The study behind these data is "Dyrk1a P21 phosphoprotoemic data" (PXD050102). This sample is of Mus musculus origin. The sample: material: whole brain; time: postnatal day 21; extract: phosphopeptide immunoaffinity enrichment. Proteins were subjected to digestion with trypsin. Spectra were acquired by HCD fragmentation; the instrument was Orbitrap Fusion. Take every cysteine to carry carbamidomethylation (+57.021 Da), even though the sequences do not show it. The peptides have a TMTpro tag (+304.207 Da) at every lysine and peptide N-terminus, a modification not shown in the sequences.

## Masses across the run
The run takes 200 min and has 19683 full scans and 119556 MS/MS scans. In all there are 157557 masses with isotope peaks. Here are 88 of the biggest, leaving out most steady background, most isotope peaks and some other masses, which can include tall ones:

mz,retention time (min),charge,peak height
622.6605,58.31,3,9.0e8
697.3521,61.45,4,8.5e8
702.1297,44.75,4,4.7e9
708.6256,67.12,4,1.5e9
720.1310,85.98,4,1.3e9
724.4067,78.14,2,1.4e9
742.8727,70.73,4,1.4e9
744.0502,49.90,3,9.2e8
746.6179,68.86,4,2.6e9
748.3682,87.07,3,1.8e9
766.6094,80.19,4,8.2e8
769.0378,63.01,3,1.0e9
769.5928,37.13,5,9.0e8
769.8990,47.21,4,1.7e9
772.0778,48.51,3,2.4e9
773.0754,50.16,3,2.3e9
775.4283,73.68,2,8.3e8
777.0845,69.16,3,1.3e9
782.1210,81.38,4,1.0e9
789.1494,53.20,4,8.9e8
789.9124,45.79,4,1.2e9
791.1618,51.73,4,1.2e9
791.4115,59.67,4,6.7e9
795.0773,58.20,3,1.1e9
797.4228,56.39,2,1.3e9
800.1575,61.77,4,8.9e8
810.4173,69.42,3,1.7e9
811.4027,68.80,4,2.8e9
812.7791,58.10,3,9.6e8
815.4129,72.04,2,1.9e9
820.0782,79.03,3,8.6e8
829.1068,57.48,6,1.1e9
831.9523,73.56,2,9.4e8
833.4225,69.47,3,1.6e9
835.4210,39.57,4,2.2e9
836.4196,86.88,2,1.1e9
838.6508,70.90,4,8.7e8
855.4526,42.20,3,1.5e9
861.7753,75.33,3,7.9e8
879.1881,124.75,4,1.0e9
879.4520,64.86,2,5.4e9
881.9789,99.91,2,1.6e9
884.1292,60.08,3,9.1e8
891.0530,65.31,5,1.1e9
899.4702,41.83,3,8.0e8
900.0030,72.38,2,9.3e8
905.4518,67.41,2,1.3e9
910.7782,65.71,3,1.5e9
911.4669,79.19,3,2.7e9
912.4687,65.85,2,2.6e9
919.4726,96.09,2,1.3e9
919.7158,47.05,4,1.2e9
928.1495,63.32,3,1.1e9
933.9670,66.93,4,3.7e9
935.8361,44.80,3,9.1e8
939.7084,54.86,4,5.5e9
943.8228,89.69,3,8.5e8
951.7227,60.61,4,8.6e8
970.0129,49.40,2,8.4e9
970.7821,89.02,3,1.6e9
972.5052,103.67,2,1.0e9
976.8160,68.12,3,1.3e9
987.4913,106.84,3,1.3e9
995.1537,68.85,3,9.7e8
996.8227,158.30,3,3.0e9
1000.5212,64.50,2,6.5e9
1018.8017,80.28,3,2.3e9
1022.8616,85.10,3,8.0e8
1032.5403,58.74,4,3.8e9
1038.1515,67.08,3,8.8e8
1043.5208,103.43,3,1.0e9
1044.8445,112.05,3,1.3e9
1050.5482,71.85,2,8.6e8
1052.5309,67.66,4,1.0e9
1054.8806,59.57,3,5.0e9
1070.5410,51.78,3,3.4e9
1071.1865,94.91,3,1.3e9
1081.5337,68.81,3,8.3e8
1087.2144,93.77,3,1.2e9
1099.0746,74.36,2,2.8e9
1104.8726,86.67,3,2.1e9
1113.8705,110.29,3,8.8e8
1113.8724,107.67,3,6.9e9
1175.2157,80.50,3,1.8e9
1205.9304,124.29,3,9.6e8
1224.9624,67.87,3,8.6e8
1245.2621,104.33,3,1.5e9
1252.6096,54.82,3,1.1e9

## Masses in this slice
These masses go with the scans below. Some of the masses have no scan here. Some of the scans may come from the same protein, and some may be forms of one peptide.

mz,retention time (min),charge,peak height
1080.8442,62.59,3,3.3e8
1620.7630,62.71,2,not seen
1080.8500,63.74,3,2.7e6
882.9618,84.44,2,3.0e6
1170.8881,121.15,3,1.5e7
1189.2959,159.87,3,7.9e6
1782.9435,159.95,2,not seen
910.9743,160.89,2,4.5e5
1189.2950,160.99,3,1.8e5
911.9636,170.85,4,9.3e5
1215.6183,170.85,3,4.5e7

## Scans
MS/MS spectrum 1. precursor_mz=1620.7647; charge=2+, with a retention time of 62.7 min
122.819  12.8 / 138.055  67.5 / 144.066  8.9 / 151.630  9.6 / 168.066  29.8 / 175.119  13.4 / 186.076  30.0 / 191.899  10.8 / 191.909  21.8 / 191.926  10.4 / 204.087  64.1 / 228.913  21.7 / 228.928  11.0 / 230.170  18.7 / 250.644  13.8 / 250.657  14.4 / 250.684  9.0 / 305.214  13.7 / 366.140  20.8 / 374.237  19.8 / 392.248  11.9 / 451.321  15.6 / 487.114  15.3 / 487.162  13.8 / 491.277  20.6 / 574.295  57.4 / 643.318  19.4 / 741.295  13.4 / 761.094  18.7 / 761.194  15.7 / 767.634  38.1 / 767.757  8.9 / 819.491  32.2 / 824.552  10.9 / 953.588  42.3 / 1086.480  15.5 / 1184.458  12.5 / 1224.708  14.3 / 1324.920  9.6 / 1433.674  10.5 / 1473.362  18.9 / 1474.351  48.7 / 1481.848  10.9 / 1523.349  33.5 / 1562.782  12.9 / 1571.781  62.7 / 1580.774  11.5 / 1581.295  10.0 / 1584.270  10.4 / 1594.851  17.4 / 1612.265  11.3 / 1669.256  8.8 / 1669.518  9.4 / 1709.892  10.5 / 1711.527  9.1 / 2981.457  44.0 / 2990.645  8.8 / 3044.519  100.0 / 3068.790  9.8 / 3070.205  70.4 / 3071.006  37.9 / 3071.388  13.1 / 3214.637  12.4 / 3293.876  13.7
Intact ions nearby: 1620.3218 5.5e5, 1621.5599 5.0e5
Ions assigned:
mz,ion
175.119,y1
574.295,y5
741.295,y6
1184.458,y11
392.248,b1
824.552,b2
953.588,b3
1224.708,b6
1594.851,b10
1709.892,b11
643.318,y6-H3PO4
1086.480,y11-H3PO4
1433.674,y14-H3PO4
1571.781,precursor-H3PO4^2+
1612.265,precursor-NH3^2+
305.214,tag ion
Match: SKEPSSPGTDDVFTPGSSDS(ph)PSSQR
Estimated probability: 90%
Source protein: Sodium/hydrogen exchanger 1 (Slc9a1, Q61165)

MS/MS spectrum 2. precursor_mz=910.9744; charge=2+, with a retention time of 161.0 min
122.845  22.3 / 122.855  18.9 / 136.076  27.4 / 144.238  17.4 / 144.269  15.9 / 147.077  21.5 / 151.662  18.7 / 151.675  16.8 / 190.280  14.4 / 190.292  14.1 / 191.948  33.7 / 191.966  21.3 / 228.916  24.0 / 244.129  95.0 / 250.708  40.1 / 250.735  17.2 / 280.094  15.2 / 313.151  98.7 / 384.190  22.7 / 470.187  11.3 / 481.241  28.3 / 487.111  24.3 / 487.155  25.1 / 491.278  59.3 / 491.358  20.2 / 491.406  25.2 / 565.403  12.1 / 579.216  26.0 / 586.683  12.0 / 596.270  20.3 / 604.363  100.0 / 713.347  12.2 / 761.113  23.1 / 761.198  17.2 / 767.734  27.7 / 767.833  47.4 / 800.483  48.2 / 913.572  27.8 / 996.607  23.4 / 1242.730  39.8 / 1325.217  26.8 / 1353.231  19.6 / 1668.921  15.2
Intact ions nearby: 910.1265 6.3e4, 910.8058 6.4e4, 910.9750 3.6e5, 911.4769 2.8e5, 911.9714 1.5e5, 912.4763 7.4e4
Ions assigned:
mz,ion
147.077,y1
244.129,y2
579.216,y5
491.278,b2
604.363,b3
800.483,b5
913.572,b6
1242.730,b9
313.151,y3-H3PO4
384.190,y4-H3PO4
481.241,y5-H3PO4
596.270,y6-H3PO4
996.607,b7-H2O
Match: ADLPVITIDPAS(ph)PQ
Estimated probability: 99%
Source protein: Sodium/hydrogen exchanger 1 (Slc9a1, Q61165)

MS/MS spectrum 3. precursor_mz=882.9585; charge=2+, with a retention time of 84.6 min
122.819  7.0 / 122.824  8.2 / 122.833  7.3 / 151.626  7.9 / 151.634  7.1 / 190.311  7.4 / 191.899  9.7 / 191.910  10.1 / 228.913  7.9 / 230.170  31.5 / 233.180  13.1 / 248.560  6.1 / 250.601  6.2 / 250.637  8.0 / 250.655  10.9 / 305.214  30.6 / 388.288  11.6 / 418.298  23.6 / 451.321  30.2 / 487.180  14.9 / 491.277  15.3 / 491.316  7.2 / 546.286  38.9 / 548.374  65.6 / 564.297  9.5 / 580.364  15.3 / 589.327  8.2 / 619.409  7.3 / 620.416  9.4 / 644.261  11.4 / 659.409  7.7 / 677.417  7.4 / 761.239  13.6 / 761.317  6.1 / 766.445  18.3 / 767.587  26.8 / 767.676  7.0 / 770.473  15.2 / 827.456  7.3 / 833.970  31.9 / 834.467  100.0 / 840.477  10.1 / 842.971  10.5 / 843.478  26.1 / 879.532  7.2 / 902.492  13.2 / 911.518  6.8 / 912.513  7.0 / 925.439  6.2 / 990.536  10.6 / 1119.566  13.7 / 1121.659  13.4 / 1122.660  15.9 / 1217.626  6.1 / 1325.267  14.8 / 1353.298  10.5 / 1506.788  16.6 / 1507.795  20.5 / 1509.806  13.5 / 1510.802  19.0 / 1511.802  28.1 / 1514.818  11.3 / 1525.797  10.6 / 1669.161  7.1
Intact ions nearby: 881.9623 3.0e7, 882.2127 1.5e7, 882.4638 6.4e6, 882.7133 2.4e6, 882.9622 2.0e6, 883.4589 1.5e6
Ions assigned:
mz,ion
451.321,y1
548.374,y2
677.417,y3
840.477,y4
911.518,y5
1121.659,y7
644.261,b3
925.439,b6
659.409,y3-H2O
546.286,b3-H3PO4
827.456,b6-H3PO4
1119.566,b8-H3PO4
833.970,precursor-H3PO4^2+
305.214,tag ion
1122.660,y7 isotope
Match: GS(ph)DPLAYEPK
Estimated probability: 99%
Source protein: Sodium/hydrogen exchanger 1 (Slc9a1, Q61165)

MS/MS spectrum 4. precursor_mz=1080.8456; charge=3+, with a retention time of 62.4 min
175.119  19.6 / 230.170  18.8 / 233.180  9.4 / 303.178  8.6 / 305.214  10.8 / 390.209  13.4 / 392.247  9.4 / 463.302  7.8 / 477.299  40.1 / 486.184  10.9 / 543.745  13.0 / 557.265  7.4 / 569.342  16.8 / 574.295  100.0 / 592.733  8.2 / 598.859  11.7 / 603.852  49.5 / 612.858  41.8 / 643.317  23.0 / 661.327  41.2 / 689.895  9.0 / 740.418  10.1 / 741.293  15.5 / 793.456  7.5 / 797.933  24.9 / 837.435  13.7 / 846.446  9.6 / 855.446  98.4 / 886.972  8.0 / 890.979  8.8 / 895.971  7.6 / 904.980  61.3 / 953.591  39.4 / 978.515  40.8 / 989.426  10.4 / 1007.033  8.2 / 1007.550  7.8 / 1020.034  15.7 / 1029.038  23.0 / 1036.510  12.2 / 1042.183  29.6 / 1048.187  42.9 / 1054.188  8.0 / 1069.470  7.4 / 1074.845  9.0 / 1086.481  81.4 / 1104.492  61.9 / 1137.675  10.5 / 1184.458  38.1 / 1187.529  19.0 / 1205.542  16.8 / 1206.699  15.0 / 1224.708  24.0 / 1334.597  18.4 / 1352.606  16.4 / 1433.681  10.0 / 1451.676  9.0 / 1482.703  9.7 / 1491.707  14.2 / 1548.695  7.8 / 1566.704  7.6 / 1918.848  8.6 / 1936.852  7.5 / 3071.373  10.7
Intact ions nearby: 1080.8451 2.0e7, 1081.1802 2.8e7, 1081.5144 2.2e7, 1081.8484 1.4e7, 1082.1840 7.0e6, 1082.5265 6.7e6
Same neutral mass as scan 1, in a different charge state and at about the same time. Recurring here: scan 1's b1, b3, b6, y1, y5, y6 and y11.
Ions assigned:
mz,ion
175.119,y1
303.178,y2
390.209,y3
574.295,y5
741.293,y6
1184.458,y11
592.733,y11^2+
392.247,b1
953.591,b3
477.299,b3^2+
1137.675,b5
569.342,b5^2+
1224.708,b6
612.858,b6^2+
689.895,b8^2+
740.418,b9^2+
797.933,b10^2+
855.446,b11^2+
904.980,b12^2+
978.515,b13^2+
1029.038,b14^2+
557.265,y5-NH3
643.317,y6-H3PO4
989.426,y10-H3PO4
1086.481,y11-H3PO4
543.745,y11-H3PO4^2+
1187.529,y12-H3PO4
1334.597,y13-H3PO4
1548.695,y15-H3PO4
1918.848,y19-H3PO4
1206.699,b6-H2O
603.852,b6-H2O^2+
846.446,b11-H2O^2+
895.971,b12-H2O^2+
1020.034,b14-H2O^2+
1048.187,precursor-H3PO4^3+
1074.845,precursor-H2O^3+
486.184,internal-PGTDD
305.214,tag ion
Match: SKEPSSPGTDDVFTPGSSDS(ph)PSSQR
Estimated probability: 80%
Close rivals: SKEPSSPGTDDVFTPGSS(ph)DSPSSQR, 10%; SKEPSSPGTDDVFTPGS(ph)SDSPSSQR, 10%
These differ only in where the modification sits.
Source protein: Sodium/hydrogen exchanger 1 (Slc9a1, Q61165)

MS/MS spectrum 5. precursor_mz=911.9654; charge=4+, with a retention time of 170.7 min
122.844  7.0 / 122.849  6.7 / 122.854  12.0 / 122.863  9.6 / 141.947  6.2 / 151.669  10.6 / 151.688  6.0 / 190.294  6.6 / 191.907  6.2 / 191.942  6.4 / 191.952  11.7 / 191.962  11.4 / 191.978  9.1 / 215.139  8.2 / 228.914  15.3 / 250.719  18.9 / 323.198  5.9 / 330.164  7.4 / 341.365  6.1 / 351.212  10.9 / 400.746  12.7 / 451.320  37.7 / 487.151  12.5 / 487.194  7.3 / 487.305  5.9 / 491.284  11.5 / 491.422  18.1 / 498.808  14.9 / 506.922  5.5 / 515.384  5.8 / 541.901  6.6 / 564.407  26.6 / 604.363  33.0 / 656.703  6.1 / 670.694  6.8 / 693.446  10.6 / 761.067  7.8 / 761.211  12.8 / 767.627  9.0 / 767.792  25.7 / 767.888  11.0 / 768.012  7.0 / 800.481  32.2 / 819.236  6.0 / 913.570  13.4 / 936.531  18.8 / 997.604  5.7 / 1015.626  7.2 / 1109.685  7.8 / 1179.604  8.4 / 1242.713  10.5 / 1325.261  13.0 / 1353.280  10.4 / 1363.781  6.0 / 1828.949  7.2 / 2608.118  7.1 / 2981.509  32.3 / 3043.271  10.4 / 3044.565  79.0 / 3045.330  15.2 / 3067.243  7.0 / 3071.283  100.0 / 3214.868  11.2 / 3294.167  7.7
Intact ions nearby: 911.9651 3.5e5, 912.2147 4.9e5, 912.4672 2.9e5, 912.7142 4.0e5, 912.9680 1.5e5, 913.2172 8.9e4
Ions assigned:
mz,ion
451.320,y1
564.407,y2
693.446,y3
936.531,y5
491.284,b2
604.363,b3
800.481,b5
913.570,b6
1242.713,b9
1109.685,b8-H2O
330.164,internal-TID
Match: ADLPVITIDPAS(ph)PQS(ph)PESVDLVNEELK
Estimated probability: 50%
Close rivals: ADLPVIT(ph)IDPAS(ph)PQSPESVDLVNEELK, 10%; ADLPVIT(ph)IDPASPQS(ph)PESVDLVNEELK, 10%; ADLPVITIDPAS(ph)PQSPES(ph)VDLVNEELK, 10%
These differ only in where the modification sits.
Source protein: Sodium/hydrogen exchanger 1 (Slc9a1, Q61165), if the peptide is right

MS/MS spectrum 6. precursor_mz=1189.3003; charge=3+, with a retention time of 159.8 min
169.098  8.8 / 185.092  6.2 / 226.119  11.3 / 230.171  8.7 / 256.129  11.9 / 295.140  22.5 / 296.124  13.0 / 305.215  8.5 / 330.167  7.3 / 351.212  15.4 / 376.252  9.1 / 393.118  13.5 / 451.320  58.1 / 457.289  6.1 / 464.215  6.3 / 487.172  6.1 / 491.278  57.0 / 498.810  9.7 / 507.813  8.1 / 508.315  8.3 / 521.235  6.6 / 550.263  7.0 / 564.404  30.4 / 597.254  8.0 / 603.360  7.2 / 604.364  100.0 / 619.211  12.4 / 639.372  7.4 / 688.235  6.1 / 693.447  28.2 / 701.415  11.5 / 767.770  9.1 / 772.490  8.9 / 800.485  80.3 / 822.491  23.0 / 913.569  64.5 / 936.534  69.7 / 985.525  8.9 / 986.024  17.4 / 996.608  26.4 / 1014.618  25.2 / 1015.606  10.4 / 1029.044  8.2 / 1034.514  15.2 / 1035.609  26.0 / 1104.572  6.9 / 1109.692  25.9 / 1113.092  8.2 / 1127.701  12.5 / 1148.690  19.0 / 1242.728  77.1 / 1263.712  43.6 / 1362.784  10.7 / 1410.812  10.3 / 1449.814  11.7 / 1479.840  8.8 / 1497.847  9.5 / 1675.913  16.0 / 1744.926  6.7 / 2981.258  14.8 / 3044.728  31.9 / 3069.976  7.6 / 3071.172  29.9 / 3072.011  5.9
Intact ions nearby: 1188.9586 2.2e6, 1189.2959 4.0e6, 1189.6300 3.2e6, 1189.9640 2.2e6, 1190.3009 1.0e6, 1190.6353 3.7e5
Ions assigned:
mz,ion
451.320,y1
564.404,y2
693.447,y3
822.491,y4
936.534,y5
1035.609,y6
1148.690,y7
1263.712,y8
1362.784,y9
1449.814,y10
1675.913,y12
1034.514,y15^2+
376.252,b1
491.278,b2
604.364,b3
701.415,b4
800.485,b5
913.569,b6
1014.618,b7
1127.701,b8
1242.728,b9
1410.812,b11
1497.847,b12
1744.926,y13-H3PO4
985.525,y15-H3PO4^2+
1029.044,y16-H3PO4^2+
1113.092,y18-H3PO4^2+
996.608,b7-H2O
1109.692,b8-H2O
1479.840,b12-H2O
772.490,a5
169.098,internal-PA
185.092,internal-SP
226.119,internal-PQ
256.129,internal-PAS
330.167,internal-TID
393.118,internal-PQS(ph)
619.211,internal-PQS(ph)PE
639.372,internal-PVITID
305.215,tag ion
986.024,y15-H3PO4^2+ isotope
Match: ADLPVITIDPASPQS(ph)PESVDLVNEELK at M+1
Estimated probability: 99%
Source protein: Sodium/hydrogen exchanger 1 (Slc9a1, Q61165)

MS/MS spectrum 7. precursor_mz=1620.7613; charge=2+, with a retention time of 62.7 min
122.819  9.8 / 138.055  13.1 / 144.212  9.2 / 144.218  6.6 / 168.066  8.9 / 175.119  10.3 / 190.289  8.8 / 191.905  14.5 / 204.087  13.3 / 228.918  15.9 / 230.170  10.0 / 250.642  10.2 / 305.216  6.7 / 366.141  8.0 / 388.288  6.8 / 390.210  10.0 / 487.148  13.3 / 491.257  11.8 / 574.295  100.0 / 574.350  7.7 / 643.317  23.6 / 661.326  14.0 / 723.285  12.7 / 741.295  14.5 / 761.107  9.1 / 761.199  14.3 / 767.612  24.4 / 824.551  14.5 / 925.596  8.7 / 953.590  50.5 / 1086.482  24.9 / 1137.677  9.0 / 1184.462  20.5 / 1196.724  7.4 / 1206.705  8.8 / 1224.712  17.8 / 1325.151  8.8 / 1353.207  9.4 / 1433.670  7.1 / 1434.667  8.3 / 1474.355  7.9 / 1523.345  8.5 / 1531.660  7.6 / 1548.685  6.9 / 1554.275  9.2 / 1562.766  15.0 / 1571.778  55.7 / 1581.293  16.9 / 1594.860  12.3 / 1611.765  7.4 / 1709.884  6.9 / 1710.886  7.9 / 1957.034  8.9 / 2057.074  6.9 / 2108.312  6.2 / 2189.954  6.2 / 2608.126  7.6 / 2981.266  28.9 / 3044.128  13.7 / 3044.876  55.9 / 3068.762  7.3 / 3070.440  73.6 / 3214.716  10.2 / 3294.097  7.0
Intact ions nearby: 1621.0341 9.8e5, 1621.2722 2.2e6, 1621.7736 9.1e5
Same precursor as scan 1 and at about the same time. Recurring here: that scan's b3, b6, b10, b11, y1, y5, y6 and y11.
Ions assigned:
mz,ion
175.119,y1
390.210,y3
574.295,y5
741.295,y6
1184.462,y11
824.551,b2
953.590,b3
1137.677,b5
1224.712,b6
1594.860,b10
1709.884,b11
2057.074,b14
643.317,y6-H3PO4
723.285,y6-H2O
1086.482,y11-H3PO4
1433.670,y14-H3PO4
1548.685,y15-H3PO4
2189.954,y22-H3PO4
1206.705,b6-H2O
925.596,a3
1571.778,precursor-H3PO4^2+
1611.765,precursor-H2O^2+
305.216,tag ion
1434.667,y14-H3PO4 isotope
1710.886,b11 isotope
Match: SKEPSSPGTDDVFTPGSSDS(ph)PSSQR
Estimated probability: 90%
Source protein: Sodium/hydrogen exchanger 1 (Slc9a1, Q61165)

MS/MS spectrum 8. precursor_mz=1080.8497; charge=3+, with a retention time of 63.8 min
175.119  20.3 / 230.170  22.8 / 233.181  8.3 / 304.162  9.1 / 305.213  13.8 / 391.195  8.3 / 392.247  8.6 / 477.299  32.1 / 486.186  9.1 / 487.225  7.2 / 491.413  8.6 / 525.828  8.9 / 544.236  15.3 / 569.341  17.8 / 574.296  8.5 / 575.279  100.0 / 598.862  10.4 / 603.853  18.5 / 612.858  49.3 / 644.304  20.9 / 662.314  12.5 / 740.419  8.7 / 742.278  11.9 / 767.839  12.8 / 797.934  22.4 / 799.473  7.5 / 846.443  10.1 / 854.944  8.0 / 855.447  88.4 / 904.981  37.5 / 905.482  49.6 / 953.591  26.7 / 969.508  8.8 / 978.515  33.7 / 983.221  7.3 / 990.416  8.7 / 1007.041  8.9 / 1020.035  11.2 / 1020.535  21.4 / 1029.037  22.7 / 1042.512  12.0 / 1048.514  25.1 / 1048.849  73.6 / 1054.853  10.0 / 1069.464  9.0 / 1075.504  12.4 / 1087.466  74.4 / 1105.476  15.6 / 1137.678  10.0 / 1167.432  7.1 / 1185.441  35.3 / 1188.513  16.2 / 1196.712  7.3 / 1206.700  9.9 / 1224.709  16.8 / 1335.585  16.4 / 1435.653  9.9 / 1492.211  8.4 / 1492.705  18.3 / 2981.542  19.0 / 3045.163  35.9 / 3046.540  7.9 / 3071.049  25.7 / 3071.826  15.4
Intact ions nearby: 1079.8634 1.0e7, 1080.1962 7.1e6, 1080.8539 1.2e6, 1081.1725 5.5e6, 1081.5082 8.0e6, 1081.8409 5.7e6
The same neutral mass as scan 1, at another charge. A modification may sit on another residue here, which would move the fragments between the two sites. The peaks in common include scan 1's b1, b3, b6, y1 and y5.
Ions assigned:
mz,ion
175.119,y1
574.296,y5
392.247,b1
953.591,b3
477.299,b3^2+
525.828,b4^2+
1137.678,b5
569.341,b5^2+
1224.709,b6
612.858,b6^2+
740.419,b9^2+
797.934,b10^2+
855.447,b11^2+
904.981,b12^2+
978.515,b13^2+
644.304,y6-NH3
990.416,y10-NH3
1087.466,y11-NH3
544.236,y11-NH3^2+
1206.700,b6-H2O
603.853,b6-H2O^2+
846.443,b11-H2O^2+
969.508,b13-H2O^2+
1020.035,b14-H3PO4^2+
1196.712,a6
486.186,internal-PGTDD
305.213,tag ion
905.482,b12^2+ isotope
1020.535,b14-H3PO4^2+ isotope
Match: SKEPSSPGTDDVFT(ph)PGSSDSPSSQR
Estimated probability: 55%
Close rivals: SKEPSSPGTDDVFTPGSSDS(ph)PSSQR, 20%; SKEPSSPGTDDVFTPGS(ph)SDSPSSQR, 15%; SKEPSSPGTDDVFTPGSS(ph)DSPSSQR, 10%
These differ only in where the modification sits.
Source protein: Sodium/hydrogen exchanger 1 (Slc9a1, Q61165)

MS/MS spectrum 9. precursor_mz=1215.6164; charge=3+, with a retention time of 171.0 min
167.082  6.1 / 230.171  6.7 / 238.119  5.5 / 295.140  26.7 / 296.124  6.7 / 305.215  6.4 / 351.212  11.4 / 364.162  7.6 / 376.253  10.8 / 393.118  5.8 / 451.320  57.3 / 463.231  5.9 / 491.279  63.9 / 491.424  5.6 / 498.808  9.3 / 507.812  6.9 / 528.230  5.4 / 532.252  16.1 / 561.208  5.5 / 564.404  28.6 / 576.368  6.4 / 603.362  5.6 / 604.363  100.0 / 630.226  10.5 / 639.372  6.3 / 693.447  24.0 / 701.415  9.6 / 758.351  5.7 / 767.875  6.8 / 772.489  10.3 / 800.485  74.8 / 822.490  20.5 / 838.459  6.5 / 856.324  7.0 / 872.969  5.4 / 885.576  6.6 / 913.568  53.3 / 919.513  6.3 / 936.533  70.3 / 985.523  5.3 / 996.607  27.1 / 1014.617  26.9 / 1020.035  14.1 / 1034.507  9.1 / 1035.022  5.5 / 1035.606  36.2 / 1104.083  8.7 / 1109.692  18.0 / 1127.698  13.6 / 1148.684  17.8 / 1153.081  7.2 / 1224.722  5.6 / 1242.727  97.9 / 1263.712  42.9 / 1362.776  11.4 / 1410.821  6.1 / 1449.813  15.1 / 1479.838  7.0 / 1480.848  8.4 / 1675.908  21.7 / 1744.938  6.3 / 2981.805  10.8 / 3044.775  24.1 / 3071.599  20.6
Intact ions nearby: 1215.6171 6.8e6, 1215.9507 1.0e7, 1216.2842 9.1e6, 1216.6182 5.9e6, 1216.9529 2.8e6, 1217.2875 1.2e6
Relative to scan 2, this peptide measures about 1823.89 Da heavier. Recurring here: scan 2's b2, b3, b5, b6 and b9.
Ions assigned:
mz,ion
451.320,y1
564.404,y2
693.447,y3
822.490,y4
936.533,y5
1035.606,y6
1148.684,y7
1263.712,y8
1362.776,y9
1449.813,y10
1675.908,y12
838.459,y12^2+
1034.507,y15^2+
376.253,b1
491.279,b2
604.363,b3
701.415,b4
800.485,b5
913.568,b6
1014.617,b7
1127.698,b8
1242.727,b9
1410.821,b11
919.513,y5-NH3
1744.938,y13-H3PO4
872.969,y13-H3PO4^2+
985.523,y15-H3PO4^2+
996.607,b7-H2O
1109.692,b8-H2O
1224.722,b9-H2O
1479.838,b12-H3PO4
576.368,a3
772.489,a5
885.576,a6
393.118,internal-S(ph)PQ
528.230,internal-PESVD
561.208,internal-PAS(ph)PQ
639.372,internal-PVITID
305.215,tag ion
1480.848,b12-H3PO4 isotope
Match: ADLPVITIDPAS(ph)PQS(ph)PESVDLVNEELK
Estimated probability: 99%
Source protein: Sodium/hydrogen exchanger 1 (Slc9a1, Q61165)

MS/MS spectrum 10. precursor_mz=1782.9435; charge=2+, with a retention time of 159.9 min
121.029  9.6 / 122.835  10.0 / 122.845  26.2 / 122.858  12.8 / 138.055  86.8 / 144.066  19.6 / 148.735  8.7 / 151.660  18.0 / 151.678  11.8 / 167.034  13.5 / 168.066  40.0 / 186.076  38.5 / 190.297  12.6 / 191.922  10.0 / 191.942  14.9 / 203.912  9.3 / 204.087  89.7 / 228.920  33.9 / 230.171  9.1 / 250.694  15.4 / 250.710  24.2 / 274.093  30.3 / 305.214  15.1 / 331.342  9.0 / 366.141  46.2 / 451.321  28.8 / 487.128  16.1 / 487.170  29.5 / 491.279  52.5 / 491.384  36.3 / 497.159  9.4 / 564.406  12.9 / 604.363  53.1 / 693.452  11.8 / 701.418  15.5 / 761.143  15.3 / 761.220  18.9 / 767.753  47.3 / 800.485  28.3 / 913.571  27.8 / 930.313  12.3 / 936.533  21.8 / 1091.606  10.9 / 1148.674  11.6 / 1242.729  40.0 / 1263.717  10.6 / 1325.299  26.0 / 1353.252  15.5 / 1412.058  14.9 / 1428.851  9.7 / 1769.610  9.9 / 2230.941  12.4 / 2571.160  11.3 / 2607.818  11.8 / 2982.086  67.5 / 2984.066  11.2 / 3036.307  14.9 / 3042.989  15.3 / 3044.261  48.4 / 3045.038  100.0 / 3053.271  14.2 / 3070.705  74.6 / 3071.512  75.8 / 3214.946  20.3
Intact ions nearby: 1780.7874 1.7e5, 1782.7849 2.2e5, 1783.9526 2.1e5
Ions assigned:
mz,ion
451.321,y1
564.406,y2
693.452,y3
936.533,y5
1263.717,y8
491.279,b2
604.363,b3
701.418,b4
800.485,b5
913.571,b6
1242.729,b9
305.214,tag ion
Match: ADLPVITIDPAS(ph)PQSPESVDLVNEELK
Estimated probability: 40%
Close rivals: ADLPVITIDPASPQSPES(ph)VDLVNEELK, 25%; ADLPVITIDPASPQS(ph)PESVDLVNEELK, 20%
These differ only in where the modification sits.
Source protein: Sodium/hydrogen exchanger 1 (Slc9a1, Q61165)

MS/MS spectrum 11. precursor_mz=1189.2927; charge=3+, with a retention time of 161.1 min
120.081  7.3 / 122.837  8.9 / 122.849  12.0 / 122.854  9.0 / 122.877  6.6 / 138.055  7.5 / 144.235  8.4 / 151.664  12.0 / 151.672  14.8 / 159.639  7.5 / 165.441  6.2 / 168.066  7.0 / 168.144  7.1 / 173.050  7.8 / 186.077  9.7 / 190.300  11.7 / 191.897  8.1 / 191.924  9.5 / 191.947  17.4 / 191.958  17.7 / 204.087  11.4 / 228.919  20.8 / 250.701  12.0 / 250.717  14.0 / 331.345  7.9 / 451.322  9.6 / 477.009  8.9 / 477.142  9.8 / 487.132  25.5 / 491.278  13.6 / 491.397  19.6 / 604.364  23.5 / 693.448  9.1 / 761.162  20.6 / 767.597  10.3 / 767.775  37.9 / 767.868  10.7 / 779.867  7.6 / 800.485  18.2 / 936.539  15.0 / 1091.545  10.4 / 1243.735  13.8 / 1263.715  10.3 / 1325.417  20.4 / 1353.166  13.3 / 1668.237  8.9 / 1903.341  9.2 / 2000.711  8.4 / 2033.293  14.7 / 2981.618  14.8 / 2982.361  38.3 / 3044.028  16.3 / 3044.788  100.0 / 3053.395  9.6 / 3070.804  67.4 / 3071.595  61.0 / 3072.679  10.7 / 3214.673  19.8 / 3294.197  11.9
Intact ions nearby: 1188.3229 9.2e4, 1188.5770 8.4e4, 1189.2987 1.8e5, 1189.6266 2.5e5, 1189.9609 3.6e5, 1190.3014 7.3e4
Ions assigned:
mz,ion
451.322,y1
693.448,y3
936.539,y5
1263.715,y8
491.278,b2
604.364,b3
800.485,b5
Match: ADLPVITIDPAS(ph)PQSPESVDLVNEELK at M+1
Estimated probability: 30%
Close rivals: ADLPVIT(ph)IDPASPQSPESVDLVNEELK at M+1, 30%; ADLPVITIDPASPQS(ph)PESVDLVNEELK at M+1, 20%; ADLPVITIDPASPQSPES(ph)VDLVNEELK at M+1, 5%
These differ only in where the modification sits.
Source protein: Sodium/hydrogen exchanger 1 (Slc9a1, Q61165)

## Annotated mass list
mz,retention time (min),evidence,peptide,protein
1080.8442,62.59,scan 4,SKEPSSPGTDDVFTPGSSDS(ph)PSSQR (site uncertain),Slc9a1
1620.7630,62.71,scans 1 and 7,SKEPSSPGTDDVFTPGSSDS(ph)PSSQR,Slc9a1
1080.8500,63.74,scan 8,SKEPSSPGTDDVFT(ph)PGSSDSPSSQR (site uncertain),Slc9a1
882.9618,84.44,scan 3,GS(ph)DPLAYEPK,Slc9a1
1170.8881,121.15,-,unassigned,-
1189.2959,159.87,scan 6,ADLPVITIDPASPQS(ph)PESVDLVNEELK at M+1,Slc9a1
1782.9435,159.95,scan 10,ADLPVITIDPAS(ph)PQSPESVDLVNEELK (site uncertain),Slc9a1
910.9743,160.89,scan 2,ADLPVITIDPAS(ph)PQ,Slc9a1
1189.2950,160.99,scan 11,ADLPVITIDPAS(ph)PQSPESVDLVNEELK at M+1 (site uncertain),Slc9a1
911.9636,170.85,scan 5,ADLPVITIDPAS(ph)PQS(ph)PESVDLVNEELK (only a guess),"Slc9a1, if the peptide is right"
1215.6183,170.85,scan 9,ADLPVITIDPAS(ph)PQS(ph)PESVDLVNEELK,Slc9a1

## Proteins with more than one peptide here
- Scans 1, 2, 3, 4, 6, 7, 8, 9, 10 and 11: 4 peptides of Sodium/hydrogen exchanger 1 (Slc9a1, Q61165). These scans cover residues 706-742 and 771-795 of its 820 residues. Scan 5 may belong here too.